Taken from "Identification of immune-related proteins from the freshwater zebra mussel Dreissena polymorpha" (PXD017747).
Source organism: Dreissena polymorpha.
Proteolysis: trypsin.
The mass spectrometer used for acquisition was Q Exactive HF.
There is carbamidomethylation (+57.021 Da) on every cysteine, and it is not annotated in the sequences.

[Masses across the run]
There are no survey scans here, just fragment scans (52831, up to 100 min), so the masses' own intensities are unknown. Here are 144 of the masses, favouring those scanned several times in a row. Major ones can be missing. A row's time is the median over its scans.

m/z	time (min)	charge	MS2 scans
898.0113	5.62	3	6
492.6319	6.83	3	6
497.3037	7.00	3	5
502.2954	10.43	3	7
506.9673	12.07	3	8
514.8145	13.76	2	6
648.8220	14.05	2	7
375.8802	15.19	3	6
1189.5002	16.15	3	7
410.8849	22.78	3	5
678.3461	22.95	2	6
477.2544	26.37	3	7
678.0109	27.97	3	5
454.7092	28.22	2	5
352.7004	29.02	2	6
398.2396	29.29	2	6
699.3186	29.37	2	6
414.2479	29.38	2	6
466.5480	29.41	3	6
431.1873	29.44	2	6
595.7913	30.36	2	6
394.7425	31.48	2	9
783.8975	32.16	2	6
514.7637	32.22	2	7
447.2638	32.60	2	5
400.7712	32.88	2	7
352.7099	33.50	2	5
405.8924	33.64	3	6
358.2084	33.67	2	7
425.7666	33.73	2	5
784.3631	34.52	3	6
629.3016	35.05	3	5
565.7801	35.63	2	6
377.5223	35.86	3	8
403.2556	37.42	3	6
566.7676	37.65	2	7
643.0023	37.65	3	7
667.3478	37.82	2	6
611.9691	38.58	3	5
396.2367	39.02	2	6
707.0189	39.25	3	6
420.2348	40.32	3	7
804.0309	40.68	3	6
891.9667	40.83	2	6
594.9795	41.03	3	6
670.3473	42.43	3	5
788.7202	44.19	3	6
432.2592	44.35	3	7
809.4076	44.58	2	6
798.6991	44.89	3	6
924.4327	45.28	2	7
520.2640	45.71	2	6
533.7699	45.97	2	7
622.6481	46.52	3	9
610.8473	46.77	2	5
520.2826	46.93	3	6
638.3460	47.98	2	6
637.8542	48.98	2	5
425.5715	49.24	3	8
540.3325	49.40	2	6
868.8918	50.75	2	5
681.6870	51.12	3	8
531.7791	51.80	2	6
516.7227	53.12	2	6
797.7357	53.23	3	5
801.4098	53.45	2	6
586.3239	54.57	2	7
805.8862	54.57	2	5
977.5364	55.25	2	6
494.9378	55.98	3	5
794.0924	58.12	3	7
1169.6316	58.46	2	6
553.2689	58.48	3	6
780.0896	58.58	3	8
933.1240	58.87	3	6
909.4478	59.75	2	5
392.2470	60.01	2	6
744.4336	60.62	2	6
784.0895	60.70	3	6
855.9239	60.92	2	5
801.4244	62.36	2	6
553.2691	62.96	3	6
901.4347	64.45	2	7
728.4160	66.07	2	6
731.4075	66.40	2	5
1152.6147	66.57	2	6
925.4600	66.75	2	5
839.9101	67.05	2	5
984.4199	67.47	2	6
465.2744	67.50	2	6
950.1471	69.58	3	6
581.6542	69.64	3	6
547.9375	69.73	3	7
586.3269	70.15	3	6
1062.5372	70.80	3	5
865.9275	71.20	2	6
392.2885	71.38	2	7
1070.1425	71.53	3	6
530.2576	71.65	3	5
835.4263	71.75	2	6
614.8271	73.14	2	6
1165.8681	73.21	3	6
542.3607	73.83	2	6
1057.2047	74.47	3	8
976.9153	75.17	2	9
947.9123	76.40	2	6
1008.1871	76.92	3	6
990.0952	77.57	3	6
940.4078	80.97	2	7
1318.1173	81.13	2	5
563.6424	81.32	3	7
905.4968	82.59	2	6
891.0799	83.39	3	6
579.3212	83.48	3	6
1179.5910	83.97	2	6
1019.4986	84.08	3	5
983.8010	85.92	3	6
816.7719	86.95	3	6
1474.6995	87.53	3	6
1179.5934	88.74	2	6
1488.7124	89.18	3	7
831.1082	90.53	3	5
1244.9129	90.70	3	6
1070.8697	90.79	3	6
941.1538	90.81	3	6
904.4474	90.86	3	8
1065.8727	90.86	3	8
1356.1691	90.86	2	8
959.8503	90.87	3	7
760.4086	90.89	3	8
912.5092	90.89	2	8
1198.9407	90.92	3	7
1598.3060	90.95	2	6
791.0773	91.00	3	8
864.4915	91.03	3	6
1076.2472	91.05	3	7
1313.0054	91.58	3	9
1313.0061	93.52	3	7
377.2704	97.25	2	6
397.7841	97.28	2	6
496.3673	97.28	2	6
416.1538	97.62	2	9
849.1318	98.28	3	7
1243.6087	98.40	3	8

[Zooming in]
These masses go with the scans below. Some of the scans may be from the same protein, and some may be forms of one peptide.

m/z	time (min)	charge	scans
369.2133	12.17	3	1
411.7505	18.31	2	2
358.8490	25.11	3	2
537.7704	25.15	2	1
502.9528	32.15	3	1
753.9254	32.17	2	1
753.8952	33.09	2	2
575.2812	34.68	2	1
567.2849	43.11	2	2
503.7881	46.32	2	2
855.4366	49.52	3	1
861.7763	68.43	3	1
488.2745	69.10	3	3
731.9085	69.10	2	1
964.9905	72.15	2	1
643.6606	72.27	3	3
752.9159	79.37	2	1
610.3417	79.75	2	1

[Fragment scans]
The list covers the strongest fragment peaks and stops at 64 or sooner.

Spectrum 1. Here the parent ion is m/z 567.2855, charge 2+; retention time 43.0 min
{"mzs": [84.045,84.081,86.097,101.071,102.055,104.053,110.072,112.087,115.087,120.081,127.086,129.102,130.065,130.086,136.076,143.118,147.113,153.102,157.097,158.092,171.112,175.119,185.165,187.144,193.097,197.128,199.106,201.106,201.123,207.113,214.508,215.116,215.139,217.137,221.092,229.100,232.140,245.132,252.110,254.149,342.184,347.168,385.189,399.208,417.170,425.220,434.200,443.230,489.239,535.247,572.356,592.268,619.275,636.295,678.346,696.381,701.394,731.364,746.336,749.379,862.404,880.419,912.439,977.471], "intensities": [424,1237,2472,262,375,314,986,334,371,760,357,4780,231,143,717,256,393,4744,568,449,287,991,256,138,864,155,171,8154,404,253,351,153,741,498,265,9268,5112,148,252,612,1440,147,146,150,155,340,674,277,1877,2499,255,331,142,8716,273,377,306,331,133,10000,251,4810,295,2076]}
Peak assignments:
L/I immonium: 86.097
M immonium: 104.053
R-NH3 immonium: 112.087
a2: 129.102
b2: 157.097
y1-NH3: 158.092
y1: 175.119
IT-CO internal: 187.144
VP internal: 197.128
PM-CO internal: 201.106
y2-NH3: 215.116
IT internal: 215.139
MI-CO internal: 217.137
PM internal: 229.100
y2: 232.140
MI internal: 245.132
b3: 254.149
PMI internal: 342.184
y3: 347.168
b4: 385.189
y4-NH3: 417.170
y4: 434.200
PMIT internal: 443.230
y9++: 489.239
y5: 535.247
y6: 636.295
y7-H2O: 731.364
y7: 749.379
y8-H2O: 862.404
y8: 880.419
y9: 977.471
What it could be:
- GVPMITTSDGR (0.99)
Protein: 40S ribosomal protein S4 (DPMN_049234, A0A9D4HLY9)

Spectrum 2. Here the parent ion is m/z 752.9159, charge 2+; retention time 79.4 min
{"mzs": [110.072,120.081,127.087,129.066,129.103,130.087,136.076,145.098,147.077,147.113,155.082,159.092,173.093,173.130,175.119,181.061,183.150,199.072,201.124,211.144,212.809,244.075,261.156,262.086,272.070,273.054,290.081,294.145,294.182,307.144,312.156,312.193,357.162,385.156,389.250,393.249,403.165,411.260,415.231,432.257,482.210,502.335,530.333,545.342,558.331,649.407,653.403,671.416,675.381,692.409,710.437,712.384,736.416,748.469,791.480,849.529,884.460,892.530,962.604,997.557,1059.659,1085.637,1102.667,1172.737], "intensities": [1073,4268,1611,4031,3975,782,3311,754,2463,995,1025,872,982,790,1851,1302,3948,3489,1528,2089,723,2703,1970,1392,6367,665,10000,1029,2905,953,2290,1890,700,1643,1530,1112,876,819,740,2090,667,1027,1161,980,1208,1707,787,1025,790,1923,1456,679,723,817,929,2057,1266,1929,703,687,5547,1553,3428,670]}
Peak assignments:
F immonium: 120.081
y1-H2O: 129.103
y1-NH3: 130.087
y1: 147.113
y2: 261.156
a2: 262.086
b2-H2O: 272.070
b2: 290.081
PLT-H2O internal: 294.182
PLT internal: 312.193
b3-H2O: 385.156
b3: 403.165
PLTV internal: 411.260
y3-NH3: 415.231
y3: 432.257
b4-H2O: 482.210
y4: 545.342
PLTVF internal: 558.331
PLTVFL internal: 671.416
y5-NH3: 675.381
y5: 692.409
y6: 791.480
y7: 892.530
y9-NH3: 1085.637
y9: 1102.667
What it could be:
- ECLPLTVFLK(+43.01)NK (0.90)
Protein: 40S ribosomal protein S4 (DPMN_049234, A0A9D4HLY9)

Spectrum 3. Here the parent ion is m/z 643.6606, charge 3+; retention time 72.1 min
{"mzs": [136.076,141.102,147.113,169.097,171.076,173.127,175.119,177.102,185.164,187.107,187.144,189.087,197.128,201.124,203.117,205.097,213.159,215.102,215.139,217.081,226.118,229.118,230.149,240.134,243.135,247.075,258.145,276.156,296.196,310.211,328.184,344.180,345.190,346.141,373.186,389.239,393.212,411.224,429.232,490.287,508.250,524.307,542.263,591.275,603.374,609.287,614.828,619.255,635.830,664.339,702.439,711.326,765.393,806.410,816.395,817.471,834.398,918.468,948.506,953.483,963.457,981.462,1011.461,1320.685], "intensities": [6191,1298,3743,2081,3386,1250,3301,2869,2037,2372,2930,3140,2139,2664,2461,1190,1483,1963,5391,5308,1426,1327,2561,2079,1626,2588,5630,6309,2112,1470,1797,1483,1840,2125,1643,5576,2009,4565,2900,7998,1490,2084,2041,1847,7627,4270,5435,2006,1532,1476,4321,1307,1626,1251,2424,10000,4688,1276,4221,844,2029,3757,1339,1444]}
Peak assignments:
Y immonium: 136.076
PA-CO internal: 141.102
y1: 147.113
PA internal: 169.097
GF-CO internal: 177.102
VI-CO internal: 185.164
IT-CO internal: 187.144
a2: 189.087
IT-H2O internal: 197.128
GF internal: 205.097
VI internal: 213.159
b4-NH3++: 215.102
IT internal: 215.139
b2: 217.081
PAG internal: 226.118
TK internal: 230.149
IE internal: 243.135
MD internal: 247.075
y2-H2O: 258.145
y2: 276.156
DVI internal: 328.184
TIE internal: 344.180
MDV internal: 346.141
PAGF internal: 373.186
y3: 389.239
TKY internal: 393.212
DVIT internal: 429.232
y4: 490.287
b5-H2O: 591.275
y5: 603.374
b5: 609.287
PAGFMD internal: 619.255
y6: 702.439
b8-H2O: 816.395
y7: 817.471
b8: 834.398
y8: 948.506
b9-H2O: 963.457
b9: 981.462
y12: 1320.685
What it could be:
- TDTKYPAGFMDVITIEK (0.99)
Protein: 40S ribosomal protein S4 (DPMN_049234, A0A9D4HLY9)

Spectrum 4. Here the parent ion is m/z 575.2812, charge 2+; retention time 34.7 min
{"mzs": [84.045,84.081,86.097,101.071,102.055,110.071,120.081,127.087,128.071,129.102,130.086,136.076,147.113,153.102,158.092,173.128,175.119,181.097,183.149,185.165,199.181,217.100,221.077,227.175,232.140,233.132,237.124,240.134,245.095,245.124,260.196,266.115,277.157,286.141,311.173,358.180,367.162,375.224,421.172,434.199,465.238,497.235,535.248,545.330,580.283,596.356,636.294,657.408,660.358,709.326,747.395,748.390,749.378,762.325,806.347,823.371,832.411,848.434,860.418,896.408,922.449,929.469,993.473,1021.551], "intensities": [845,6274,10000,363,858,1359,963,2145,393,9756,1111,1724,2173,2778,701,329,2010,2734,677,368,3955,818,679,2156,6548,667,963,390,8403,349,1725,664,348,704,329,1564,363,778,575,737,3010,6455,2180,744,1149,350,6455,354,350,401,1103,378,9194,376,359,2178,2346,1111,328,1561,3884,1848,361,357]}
Compared with scan 1, this peptide measures about 15.99 Da heavier. Shared peaks include scan 1's y1, y2, y4, y5, y6 and y7. Moved by the same mass, divided by the ion's charge: that scan's y8 to 896.408, y9 to 993.473, y9++ to 497.235.
Peak assignments:
L/I immonium: 86.097
a2: 129.102
y1-NH3: 158.092
y1: 175.119
PM(+15.99)-CO internal: 217.100
y2: 232.140
PM(+15.99) internal: 245.095
PM(+15.99)I internal: 358.180
y4: 434.199
y9-CH4SO++: 465.238
y9++: 497.235
y5: 535.248
y6: 636.294
y7: 749.378
y8-CH4SO: 832.411
y8: 896.408
y9-CH4SO: 929.469
y9: 993.473
What it could be:
- GVPM(+15.99)ITTSDGR (0.99)
Protein: 40S ribosomal protein S4 (DPMN_049234, A0A9D4HLY9)

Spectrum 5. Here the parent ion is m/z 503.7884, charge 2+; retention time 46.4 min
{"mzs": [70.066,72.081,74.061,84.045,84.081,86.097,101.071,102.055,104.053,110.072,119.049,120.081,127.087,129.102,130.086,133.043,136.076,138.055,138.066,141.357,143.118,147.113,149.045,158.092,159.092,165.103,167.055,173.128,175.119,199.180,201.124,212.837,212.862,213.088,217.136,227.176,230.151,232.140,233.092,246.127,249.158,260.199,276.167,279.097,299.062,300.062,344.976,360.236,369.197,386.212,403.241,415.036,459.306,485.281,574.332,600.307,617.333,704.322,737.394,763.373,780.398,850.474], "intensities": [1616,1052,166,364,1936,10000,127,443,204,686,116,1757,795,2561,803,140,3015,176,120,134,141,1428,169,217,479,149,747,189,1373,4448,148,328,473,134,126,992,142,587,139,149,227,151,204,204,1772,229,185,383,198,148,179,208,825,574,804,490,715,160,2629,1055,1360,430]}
Peak assignments: none
What it could be: unknown

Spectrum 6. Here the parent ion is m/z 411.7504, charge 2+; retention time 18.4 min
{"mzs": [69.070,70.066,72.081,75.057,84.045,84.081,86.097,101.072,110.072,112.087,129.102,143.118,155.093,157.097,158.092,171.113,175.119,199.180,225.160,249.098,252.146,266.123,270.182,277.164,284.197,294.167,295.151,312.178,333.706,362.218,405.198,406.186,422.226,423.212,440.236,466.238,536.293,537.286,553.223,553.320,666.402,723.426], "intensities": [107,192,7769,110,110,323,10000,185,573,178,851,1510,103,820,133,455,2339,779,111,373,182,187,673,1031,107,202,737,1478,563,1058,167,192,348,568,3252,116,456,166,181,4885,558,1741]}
Peak assignments:
V immonium: 72.081
Q-NH3 immonium: 84.045
L/I immonium: 86.097
Q immonium: 101.072
H immonium: 110.072
R-NH3 immonium: 112.087
a2: 129.102
GI-CO internal: 143.118
b2: 157.097
y1-NH3: 158.092
GI internal: 171.113
y1: 175.119
QH internal: 266.123
b3: 270.182
y4++: 277.164
GII internal: 284.197
y2-H2O: 294.167
y2-NH3: 295.151
y2: 312.178
y5++: 333.706
y6++: 362.218
y3-H2O: 422.226
y3-NH3: 423.212
y3: 440.236
y4-NH3: 536.293
y4: 553.320
y5: 666.402
y6: 723.426
What it could be:
- VGIIQHR (0.99)
Protein: 40S ribosomal protein S4 (DPMN_049234, A0A9D4HLY9)

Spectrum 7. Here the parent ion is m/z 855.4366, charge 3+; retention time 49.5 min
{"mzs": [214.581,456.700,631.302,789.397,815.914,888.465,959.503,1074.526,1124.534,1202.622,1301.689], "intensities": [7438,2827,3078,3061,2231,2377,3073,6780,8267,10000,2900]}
Peak assignments:
b8++: 456.700
b11++: 631.302
y7: 789.397
y8: 888.465
y9: 959.503
y10: 1074.526
b10: 1124.534
y11: 1202.622
y12: 1301.689
What it could be:
- DRHPGSFDIVHVKDAVGHTFATR via the M+2 peak (0.90)
Protein: 40S ribosomal protein S4 (DPMN_049234, A0A9D4HLY9)

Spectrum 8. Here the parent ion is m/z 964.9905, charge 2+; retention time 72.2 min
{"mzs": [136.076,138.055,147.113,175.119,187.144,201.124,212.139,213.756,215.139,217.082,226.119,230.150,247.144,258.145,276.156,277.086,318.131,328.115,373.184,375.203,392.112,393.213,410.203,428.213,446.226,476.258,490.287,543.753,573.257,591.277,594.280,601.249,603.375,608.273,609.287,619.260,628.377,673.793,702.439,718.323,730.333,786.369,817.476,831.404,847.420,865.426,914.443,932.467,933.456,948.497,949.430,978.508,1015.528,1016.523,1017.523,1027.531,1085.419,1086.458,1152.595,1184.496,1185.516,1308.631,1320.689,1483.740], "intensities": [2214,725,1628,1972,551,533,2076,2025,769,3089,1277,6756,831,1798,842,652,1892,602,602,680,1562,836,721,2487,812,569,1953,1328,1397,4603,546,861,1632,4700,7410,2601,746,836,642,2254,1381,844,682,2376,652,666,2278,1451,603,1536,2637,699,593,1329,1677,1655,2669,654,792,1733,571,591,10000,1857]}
The same neutral mass as scan 3, in a different charge state and at about the same time. Recurring here: scan 3's y1, y2, y4, y5, y6, y7, y8 and y12.
Peak assignments:
Y immonium: 136.076
y1: 147.113
IT-CO internal: 187.144
TK-H2O internal: 212.139
IT internal: 215.139
b2: 217.082
PAG internal: 226.119
TK internal: 230.150
y2-H2O: 258.145
y2: 276.156
b3: 318.131
TKY-H2O internal: 375.203
TKY internal: 393.213
b4-H2O: 428.213
b4: 446.226
y4: 490.287
b5-H2O: 591.277
y5: 603.375
b5: 609.287
y6: 702.439
y7: 817.476
y8: 948.497
y10: 1152.595
y12: 1320.689
y13: 1483.740
What it could be:
- TDTKYPAGFMDVITIEK (0.99)
Protein: 40S ribosomal protein S4 (DPMN_049234, A0A9D4HLY9)

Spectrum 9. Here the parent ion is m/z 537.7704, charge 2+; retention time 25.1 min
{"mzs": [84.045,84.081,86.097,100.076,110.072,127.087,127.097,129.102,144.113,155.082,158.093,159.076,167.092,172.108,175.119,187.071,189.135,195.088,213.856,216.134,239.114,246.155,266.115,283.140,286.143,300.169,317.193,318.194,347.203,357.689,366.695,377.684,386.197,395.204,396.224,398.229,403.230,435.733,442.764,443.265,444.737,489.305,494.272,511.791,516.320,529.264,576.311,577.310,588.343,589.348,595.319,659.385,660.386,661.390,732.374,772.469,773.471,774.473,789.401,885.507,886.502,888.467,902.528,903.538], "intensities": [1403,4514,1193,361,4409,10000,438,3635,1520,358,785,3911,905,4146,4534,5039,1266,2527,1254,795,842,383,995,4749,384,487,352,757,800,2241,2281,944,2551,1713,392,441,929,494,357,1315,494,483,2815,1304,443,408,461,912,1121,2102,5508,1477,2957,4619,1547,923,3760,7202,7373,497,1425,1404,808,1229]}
Peak assignments:
H immonium: 110.072
y1-NH3: 158.093
a2: 159.076
y1: 175.119
b2: 187.071
b3: 286.143
y3: 347.203
y6-H2O++: 357.689
y6++: 366.695
y7-H2O++: 386.197
y7++: 395.204
y8-H2O++: 435.733
y8++: 444.737
y4: 494.272
y5-H2O: 577.310
y5: 595.319
y6: 732.374
y7: 789.401
y8: 888.467
What it could be:
- DAVGHTFATR (0.99)
Protein: 40S ribosomal protein S4 (DPMN_049234, A0A9D4HLY9)

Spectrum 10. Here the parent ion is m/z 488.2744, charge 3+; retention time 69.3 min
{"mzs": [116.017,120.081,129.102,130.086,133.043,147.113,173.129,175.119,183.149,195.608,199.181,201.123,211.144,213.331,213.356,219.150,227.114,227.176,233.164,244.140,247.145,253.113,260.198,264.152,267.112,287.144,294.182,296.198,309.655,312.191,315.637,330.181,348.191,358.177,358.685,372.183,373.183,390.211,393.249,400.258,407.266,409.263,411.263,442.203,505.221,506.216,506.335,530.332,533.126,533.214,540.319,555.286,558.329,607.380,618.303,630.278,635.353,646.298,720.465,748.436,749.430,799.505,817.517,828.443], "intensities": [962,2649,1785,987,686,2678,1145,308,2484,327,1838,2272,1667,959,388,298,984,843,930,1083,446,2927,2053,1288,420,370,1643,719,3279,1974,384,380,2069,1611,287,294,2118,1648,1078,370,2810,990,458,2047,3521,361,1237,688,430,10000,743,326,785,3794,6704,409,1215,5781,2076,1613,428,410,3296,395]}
Peak assignments:
F immonium: 120.081
y1-H2O: 129.102
y1-NH3: 130.086
C(cam) immonium: 133.043
y1: 147.113
TV-CO internal: 173.129
LP-CO internal: 183.149
TV internal: 201.123
LP internal: 211.144
VF-CO internal: 219.150
b2-NH3: 227.114
b2: 244.140
VF internal: 247.145
y2: 260.198
b4++: 267.112
PLT-H2O internal: 294.182
PLT internal: 312.191
TVF-H2O internal: 330.181
TVF internal: 348.191
b6++: 372.183
b3: 373.183
y7-H2O++: 400.258
y3: 407.266
y7++: 409.263
PLTV internal: 411.263
a4: 505.221
y4: 506.335
b4: 533.214
PLTVF internal: 558.329
y5: 607.380
a5: 618.303
b5: 646.298
y6: 720.465
y7-H2O: 799.505
y7: 817.517
What it could be:
- SRECLPLTVFLK (0.99)
Protein: 40S ribosomal protein S4 (DPMN_049234, A0A9D4HLY9)

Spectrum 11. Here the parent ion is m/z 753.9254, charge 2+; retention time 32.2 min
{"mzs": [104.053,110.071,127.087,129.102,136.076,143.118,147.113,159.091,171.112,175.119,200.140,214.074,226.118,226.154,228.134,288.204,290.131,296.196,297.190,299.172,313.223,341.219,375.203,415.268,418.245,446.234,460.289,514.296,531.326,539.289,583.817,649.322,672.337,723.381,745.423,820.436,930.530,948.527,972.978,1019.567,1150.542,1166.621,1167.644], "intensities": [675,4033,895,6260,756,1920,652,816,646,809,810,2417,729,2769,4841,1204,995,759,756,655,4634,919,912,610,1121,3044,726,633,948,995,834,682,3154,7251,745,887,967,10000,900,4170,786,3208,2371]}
Peak assignments:
H immonium: 110.071
y1-H2O: 129.102
a2: 143.118
y1: 147.113
b2: 171.112
a3: 200.140
PK internal: 226.154
b3: 228.134
APK internal: 297.190
a4: 313.223
b4: 341.219
GGIF internal: 375.203
y5: 539.289
y11++: 583.817
y7: 723.381
prec-NH3++: 745.423
y9-H2O: 930.530
y9: 948.527
y10: 1019.567
y11: 1166.621
What it could be:
- LGGIFAPKPSTGPHK (0.99)
Protein: 40S ribosomal protein S4 (DPMN_049234, A0A9D4HLY9)

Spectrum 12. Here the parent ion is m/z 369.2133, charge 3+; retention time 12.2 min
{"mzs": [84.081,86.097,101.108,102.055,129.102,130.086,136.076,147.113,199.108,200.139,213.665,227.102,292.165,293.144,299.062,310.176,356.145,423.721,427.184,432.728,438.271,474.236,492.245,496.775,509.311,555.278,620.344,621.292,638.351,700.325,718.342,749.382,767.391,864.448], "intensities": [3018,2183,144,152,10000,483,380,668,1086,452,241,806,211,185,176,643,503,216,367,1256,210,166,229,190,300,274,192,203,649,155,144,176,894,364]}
Peak assignments:
K-NH3 immonium: 84.081
L/I immonium: 86.097
K immonium: 101.108
E immonium: 102.055
y1-H2O: 129.102
y1-NH3: 130.086
Y immonium: 136.076
y1: 147.113
y2-H2O: 292.165
y2: 310.176
PEE internal: 356.145
y7-H2O++: 423.721
PEEA internal: 427.184
y7++: 432.728
y3: 438.271
EAKY internal: 492.245
y8++: 496.775
y4: 509.311
PEEAK internal: 555.278
y5-H2O: 620.344
y5: 638.351
PEEAKY internal: 718.342
y6-H2O: 749.382
y6: 767.391
y7: 864.448
What it could be:
- IKPEEAKYK (0.99)
Protein: 40S ribosomal protein S4 (DPMN_049234, A0A9D4HLY9)

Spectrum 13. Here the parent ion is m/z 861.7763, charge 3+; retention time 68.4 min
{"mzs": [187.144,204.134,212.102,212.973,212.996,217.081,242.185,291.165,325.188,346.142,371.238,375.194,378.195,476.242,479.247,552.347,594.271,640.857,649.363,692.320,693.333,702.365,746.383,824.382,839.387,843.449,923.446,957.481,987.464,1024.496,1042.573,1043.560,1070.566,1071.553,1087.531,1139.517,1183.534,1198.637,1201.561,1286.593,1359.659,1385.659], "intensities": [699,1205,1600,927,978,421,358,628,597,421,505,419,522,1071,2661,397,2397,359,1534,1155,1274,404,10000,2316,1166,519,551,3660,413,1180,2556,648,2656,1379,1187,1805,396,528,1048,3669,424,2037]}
Peak assignments:
a2: 187.144
y2: 204.134
PN internal: 212.102
DT internal: 217.081
IK internal: 242.185
y3: 291.165
PNI internal: 325.188
MVD internal: 346.142
b3: 371.238
y4: 378.195
y5: 479.247
PNIKV internal: 552.347
y6: 594.271
b11-NH3++: 640.857
b11++: 649.363
y7: 693.333
b6: 746.383
y8: 824.382
b7: 843.449
y9: 923.446
b8: 957.481
y10: 1024.496
b9: 1070.566
y11: 1139.517
b10: 1198.637
y12: 1286.593
y13: 1385.659
What it could be:
- TIRYPDPNIKVFDTVMVDTSSGK (0.99)
Protein: 40S ribosomal protein S4 (DPMN_049234, A0A9D4HLY9)

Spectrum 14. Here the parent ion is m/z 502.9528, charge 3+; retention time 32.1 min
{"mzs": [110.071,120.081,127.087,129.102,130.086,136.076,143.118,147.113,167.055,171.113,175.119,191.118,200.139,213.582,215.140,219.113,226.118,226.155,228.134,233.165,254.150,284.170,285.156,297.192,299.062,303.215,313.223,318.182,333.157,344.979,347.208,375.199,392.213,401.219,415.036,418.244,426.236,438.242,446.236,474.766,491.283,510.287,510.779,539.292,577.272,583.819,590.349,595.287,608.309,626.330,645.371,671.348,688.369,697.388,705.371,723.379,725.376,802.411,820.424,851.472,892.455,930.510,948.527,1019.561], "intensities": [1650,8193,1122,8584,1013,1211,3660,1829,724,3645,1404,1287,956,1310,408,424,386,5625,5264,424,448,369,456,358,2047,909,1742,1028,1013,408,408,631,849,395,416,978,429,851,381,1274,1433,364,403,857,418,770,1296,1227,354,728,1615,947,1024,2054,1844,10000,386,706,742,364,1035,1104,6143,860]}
Same neutral mass as scan 11, in a different charge state and at about the same time. Shared peaks include scan 11's b2, b3, y1, y5, y7, y9, y10 and y11++.
Peak assignments:
H immonium: 110.071
F immonium: 120.081
y1-H2O: 129.102
y1-NH3: 130.086
a2: 143.118
y1: 147.113
b2: 171.113
y3++: 191.118
a3: 200.139
FA internal: 219.113
PK internal: 226.155
b3: 228.134
y2: 284.170
APK internal: 297.192
GIF internal: 318.182
y8++: 426.236
y4: 438.242
y9++: 474.766
y10++: 510.287
y5: 539.292
PSTGPH internal: 577.272
y11++: 583.819
y6-H2O: 608.309
y6: 626.330
y14-H2O++: 688.369
y14++: 697.388
y7-H2O: 705.371
y7: 723.379
y8: 851.472
y9-H2O: 930.510
y9: 948.527
y10: 1019.561
What it could be:
- LGGIFAPKPSTGPHK (0.99)
Protein: 40S ribosomal protein S4 (DPMN_049234, A0A9D4HLY9)

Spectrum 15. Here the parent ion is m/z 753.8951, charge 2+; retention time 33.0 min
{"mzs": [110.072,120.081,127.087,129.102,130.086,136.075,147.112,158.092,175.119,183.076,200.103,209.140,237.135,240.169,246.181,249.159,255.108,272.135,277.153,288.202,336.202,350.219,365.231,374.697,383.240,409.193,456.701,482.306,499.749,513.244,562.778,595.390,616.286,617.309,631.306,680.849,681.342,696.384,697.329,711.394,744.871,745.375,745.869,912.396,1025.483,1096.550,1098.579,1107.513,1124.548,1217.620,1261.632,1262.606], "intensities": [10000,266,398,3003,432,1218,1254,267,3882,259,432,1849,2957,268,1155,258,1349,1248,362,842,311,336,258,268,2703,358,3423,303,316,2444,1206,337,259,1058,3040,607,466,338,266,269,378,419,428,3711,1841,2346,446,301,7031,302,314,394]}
Peak assignments:
H immonium: 110.072
F immonium: 120.081
y1-H2O: 129.102
y1-NH3: 130.086
y1: 147.112
VH-CO internal: 209.140
VH internal: 237.135
y2: 246.181
b2-NH3: 255.108
b2: 272.135
VHV internal: 336.202
IVH internal: 350.219
y3-H2O: 365.231
y3: 383.240
b3: 409.193
b8++: 456.701
y4: 482.306
b9++: 513.244
b10++: 562.778
y5: 595.390
b11++: 631.306
b12++: 680.849
y12++: 696.384
prec-NH3++: 745.375
b8: 912.396
b9: 1025.483
a10: 1096.550
b10-NH3: 1107.513
b10: 1124.548
What it could be:
- DRHPGSFDIVHVK (0.99)
Protein: 40S ribosomal protein S4 (DPMN_049234, A0A9D4HLY9)

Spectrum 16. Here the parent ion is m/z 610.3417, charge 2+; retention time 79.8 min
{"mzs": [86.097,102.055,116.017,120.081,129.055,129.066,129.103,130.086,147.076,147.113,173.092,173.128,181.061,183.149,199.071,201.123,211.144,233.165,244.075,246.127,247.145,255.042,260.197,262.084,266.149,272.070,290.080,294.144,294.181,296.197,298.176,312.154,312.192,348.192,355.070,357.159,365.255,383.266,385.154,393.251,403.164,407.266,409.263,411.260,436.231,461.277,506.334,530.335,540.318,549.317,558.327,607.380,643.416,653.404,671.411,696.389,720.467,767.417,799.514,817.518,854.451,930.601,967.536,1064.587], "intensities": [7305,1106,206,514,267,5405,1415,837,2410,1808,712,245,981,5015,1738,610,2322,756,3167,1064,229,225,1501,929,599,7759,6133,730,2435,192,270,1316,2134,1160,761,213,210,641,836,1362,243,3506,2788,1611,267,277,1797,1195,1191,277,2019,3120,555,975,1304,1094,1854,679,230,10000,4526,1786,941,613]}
Compared with scan 10, the neutral mass is about 243.13 Da lighter. Shared peaks include scan 10's y1, y2, y3, y4, y5, y6, y7 and y7++. Shifted by that mass: that scan's b4 to 290.080 (b2 here), b5 to 403.164 (b3 here).
Peak assignments:
L/I immonium: 86.097
a1: 102.055
F immonium: 120.081
y1-H2O: 129.103
y1-NH3: 130.086
y1: 147.113
TV-CO internal: 173.128
LP-CO internal: 183.149
TV internal: 201.123
LP internal: 211.144
VF internal: 247.145
y2: 260.197
a2: 262.084
b2-H2O: 272.070
b2: 290.080
PLT-H2O internal: 294.181
PLT internal: 312.192
TVF internal: 348.192
b3-H2O: 385.154
b3: 403.164
y3: 407.266
y7++: 409.263
PLTV internal: 411.260
LTVF internal: 461.277
y4: 506.334
PLTVF internal: 558.327
y5: 607.380
PLTVFL internal: 671.411
y6: 720.467
y7-H2O: 799.514
y7: 817.518
y8: 930.601
What it could be:
- ECLPLTVFLK (0.99)
Protein: 40S ribosomal protein S4 (DPMN_049234, A0A9D4HLY9)

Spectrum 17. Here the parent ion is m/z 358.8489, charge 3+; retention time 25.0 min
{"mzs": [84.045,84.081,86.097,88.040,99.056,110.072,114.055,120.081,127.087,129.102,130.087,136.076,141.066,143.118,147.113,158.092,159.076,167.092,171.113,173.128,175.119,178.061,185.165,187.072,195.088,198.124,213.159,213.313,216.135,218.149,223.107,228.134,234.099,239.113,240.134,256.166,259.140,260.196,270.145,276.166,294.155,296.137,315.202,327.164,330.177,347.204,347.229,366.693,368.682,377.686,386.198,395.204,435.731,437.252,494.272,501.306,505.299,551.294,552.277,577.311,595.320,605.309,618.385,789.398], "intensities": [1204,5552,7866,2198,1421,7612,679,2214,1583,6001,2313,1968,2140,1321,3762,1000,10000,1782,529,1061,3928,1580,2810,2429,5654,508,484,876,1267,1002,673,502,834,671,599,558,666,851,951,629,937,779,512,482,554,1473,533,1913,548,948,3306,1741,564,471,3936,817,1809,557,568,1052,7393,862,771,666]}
Same neutral mass as scan 9, at another charge and at about the same time. The peaks in common include scan 9's b2, y1, y3, y4, y5, y6++, y7 and y7++.
Peak assignments:
a1: 88.040
H immonium: 110.072
F immonium: 120.081
AV-CO internal: 143.118
y1-NH3: 158.092
a2: 159.076
GH-CO internal: 167.092
AV internal: 171.113
y1: 175.119
b2: 187.072
GH internal: 195.088
AVG internal: 228.134
HT internal: 239.113
y2-NH3: 259.140
y2: 276.166
VGH internal: 294.155
GHT internal: 296.137
y3-NH3: 330.177
y3: 347.204
y6++: 366.693
y7-H2O++: 386.198
y7++: 395.204
y8-H2O++: 435.731
y4: 494.272
y5-H2O: 577.311
y5: 595.320
y7: 789.398
What it could be:
- DAVGHTFATR (0.99)
Protein: 40S ribosomal protein S4 (DPMN_049234, A0A9D4HLY9)

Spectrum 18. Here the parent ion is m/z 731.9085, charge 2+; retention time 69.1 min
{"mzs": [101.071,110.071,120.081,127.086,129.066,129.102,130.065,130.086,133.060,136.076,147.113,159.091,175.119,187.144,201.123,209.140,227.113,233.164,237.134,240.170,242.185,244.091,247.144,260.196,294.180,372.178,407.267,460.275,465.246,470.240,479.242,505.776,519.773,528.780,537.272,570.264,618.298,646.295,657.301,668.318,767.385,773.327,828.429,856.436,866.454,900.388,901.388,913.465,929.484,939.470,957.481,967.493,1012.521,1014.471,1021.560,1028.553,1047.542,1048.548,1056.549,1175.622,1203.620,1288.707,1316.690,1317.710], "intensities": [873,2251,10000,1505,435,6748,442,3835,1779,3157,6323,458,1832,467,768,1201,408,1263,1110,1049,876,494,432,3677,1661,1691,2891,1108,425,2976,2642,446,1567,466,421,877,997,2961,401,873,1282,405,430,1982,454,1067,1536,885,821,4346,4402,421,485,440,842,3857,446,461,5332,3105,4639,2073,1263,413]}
The same neutral mass as scan 10, at another charge and at about the same time. Recurring here: scan 10's b5, b6++, y1, y2 and y3.
Peak assignments:
F immonium: 120.081
y1-H2O: 129.102
y1-NH3: 130.086
y1: 147.113
TV internal: 201.123
b2-NH3: 227.113
y2-H2O: 242.185
VF internal: 247.144
y2: 260.196
b6++: 372.178
y3: 407.267
b8-H2O++: 470.240
b8++: 479.242
b9-H2O++: 519.773
b9++: 528.780
a5: 618.298
b5: 646.295
b7: 856.436
a8: 929.484
b8-H2O: 939.470
b8: 957.481
a9: 1028.553
b9: 1056.549
a10: 1175.622
b10: 1203.620
a11: 1288.707
b11: 1316.690
What it could be:
- SRECLPLTVFLK (0.99)
Protein: 40S ribosomal protein S4 (DPMN_049234, A0A9D4HLY9)

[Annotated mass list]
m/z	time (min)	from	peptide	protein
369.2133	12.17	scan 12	IKPEEAKYK	40S ribosomal protein S4 (A0A9D4HLY9)
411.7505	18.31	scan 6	VGIIQHR	40S ribosomal protein S4 (A0A9D4HLY9)
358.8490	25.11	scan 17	DAVGHTFATR	40S ribosomal protein S4 (A0A9D4HLY9)
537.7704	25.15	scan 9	DAVGHTFATR	40S ribosomal protein S4 (A0A9D4HLY9)
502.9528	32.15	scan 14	LGGIFAPKPSTGPHK	40S ribosomal protein S4 (A0A9D4HLY9)
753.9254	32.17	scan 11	LGGIFAPKPSTGPHK	40S ribosomal protein S4 (A0A9D4HLY9)
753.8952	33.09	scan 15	DRHPGSFDIVHVK	40S ribosomal protein S4 (A0A9D4HLY9)
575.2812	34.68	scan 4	GVPM(+15.99)ITTSDGR	40S ribosomal protein S4 (A0A9D4HLY9)
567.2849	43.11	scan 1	GVPMITTSDGR	40S ribosomal protein S4 (A0A9D4HLY9)
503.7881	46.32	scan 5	no label	-
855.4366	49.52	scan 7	DRHPGSFDIVHVKDAVGHTFATR via the M+2 peak	40S ribosomal protein S4 (A0A9D4HLY9)
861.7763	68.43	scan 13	TIRYPDPNIKVFDTVMVDTSSGK	40S ribosomal protein S4 (A0A9D4HLY9)
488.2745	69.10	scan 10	SRECLPLTVFLK	40S ribosomal protein S4 (A0A9D4HLY9)
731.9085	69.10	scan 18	SRECLPLTVFLK	40S ribosomal protein S4 (A0A9D4HLY9)
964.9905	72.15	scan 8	TDTKYPAGFMDVITIEK	40S ribosomal protein S4 (A0A9D4HLY9)
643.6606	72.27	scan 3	TDTKYPAGFMDVITIEK	40S ribosomal protein S4 (A0A9D4HLY9)
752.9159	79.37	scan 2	ECLPLTVFLK(+43.01)NK	40S ribosomal protein S4 (A0A9D4HLY9)
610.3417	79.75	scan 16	ECLPLTVFLK	40S ribosomal protein S4 (A0A9D4HLY9)

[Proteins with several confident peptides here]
- Scans 1, 2, 3, 4, 6, 7, 8, 9, 10, 11, 12, 13, 14, 15, 16, 17 and 18: 12 peptides of 40S ribosomal protein S4 (DPMN_049234, A0A9D4HLY9). These scans cover residues 24-52, 79-95, 115-123, 136-169 and 193-222 of its 262 residues.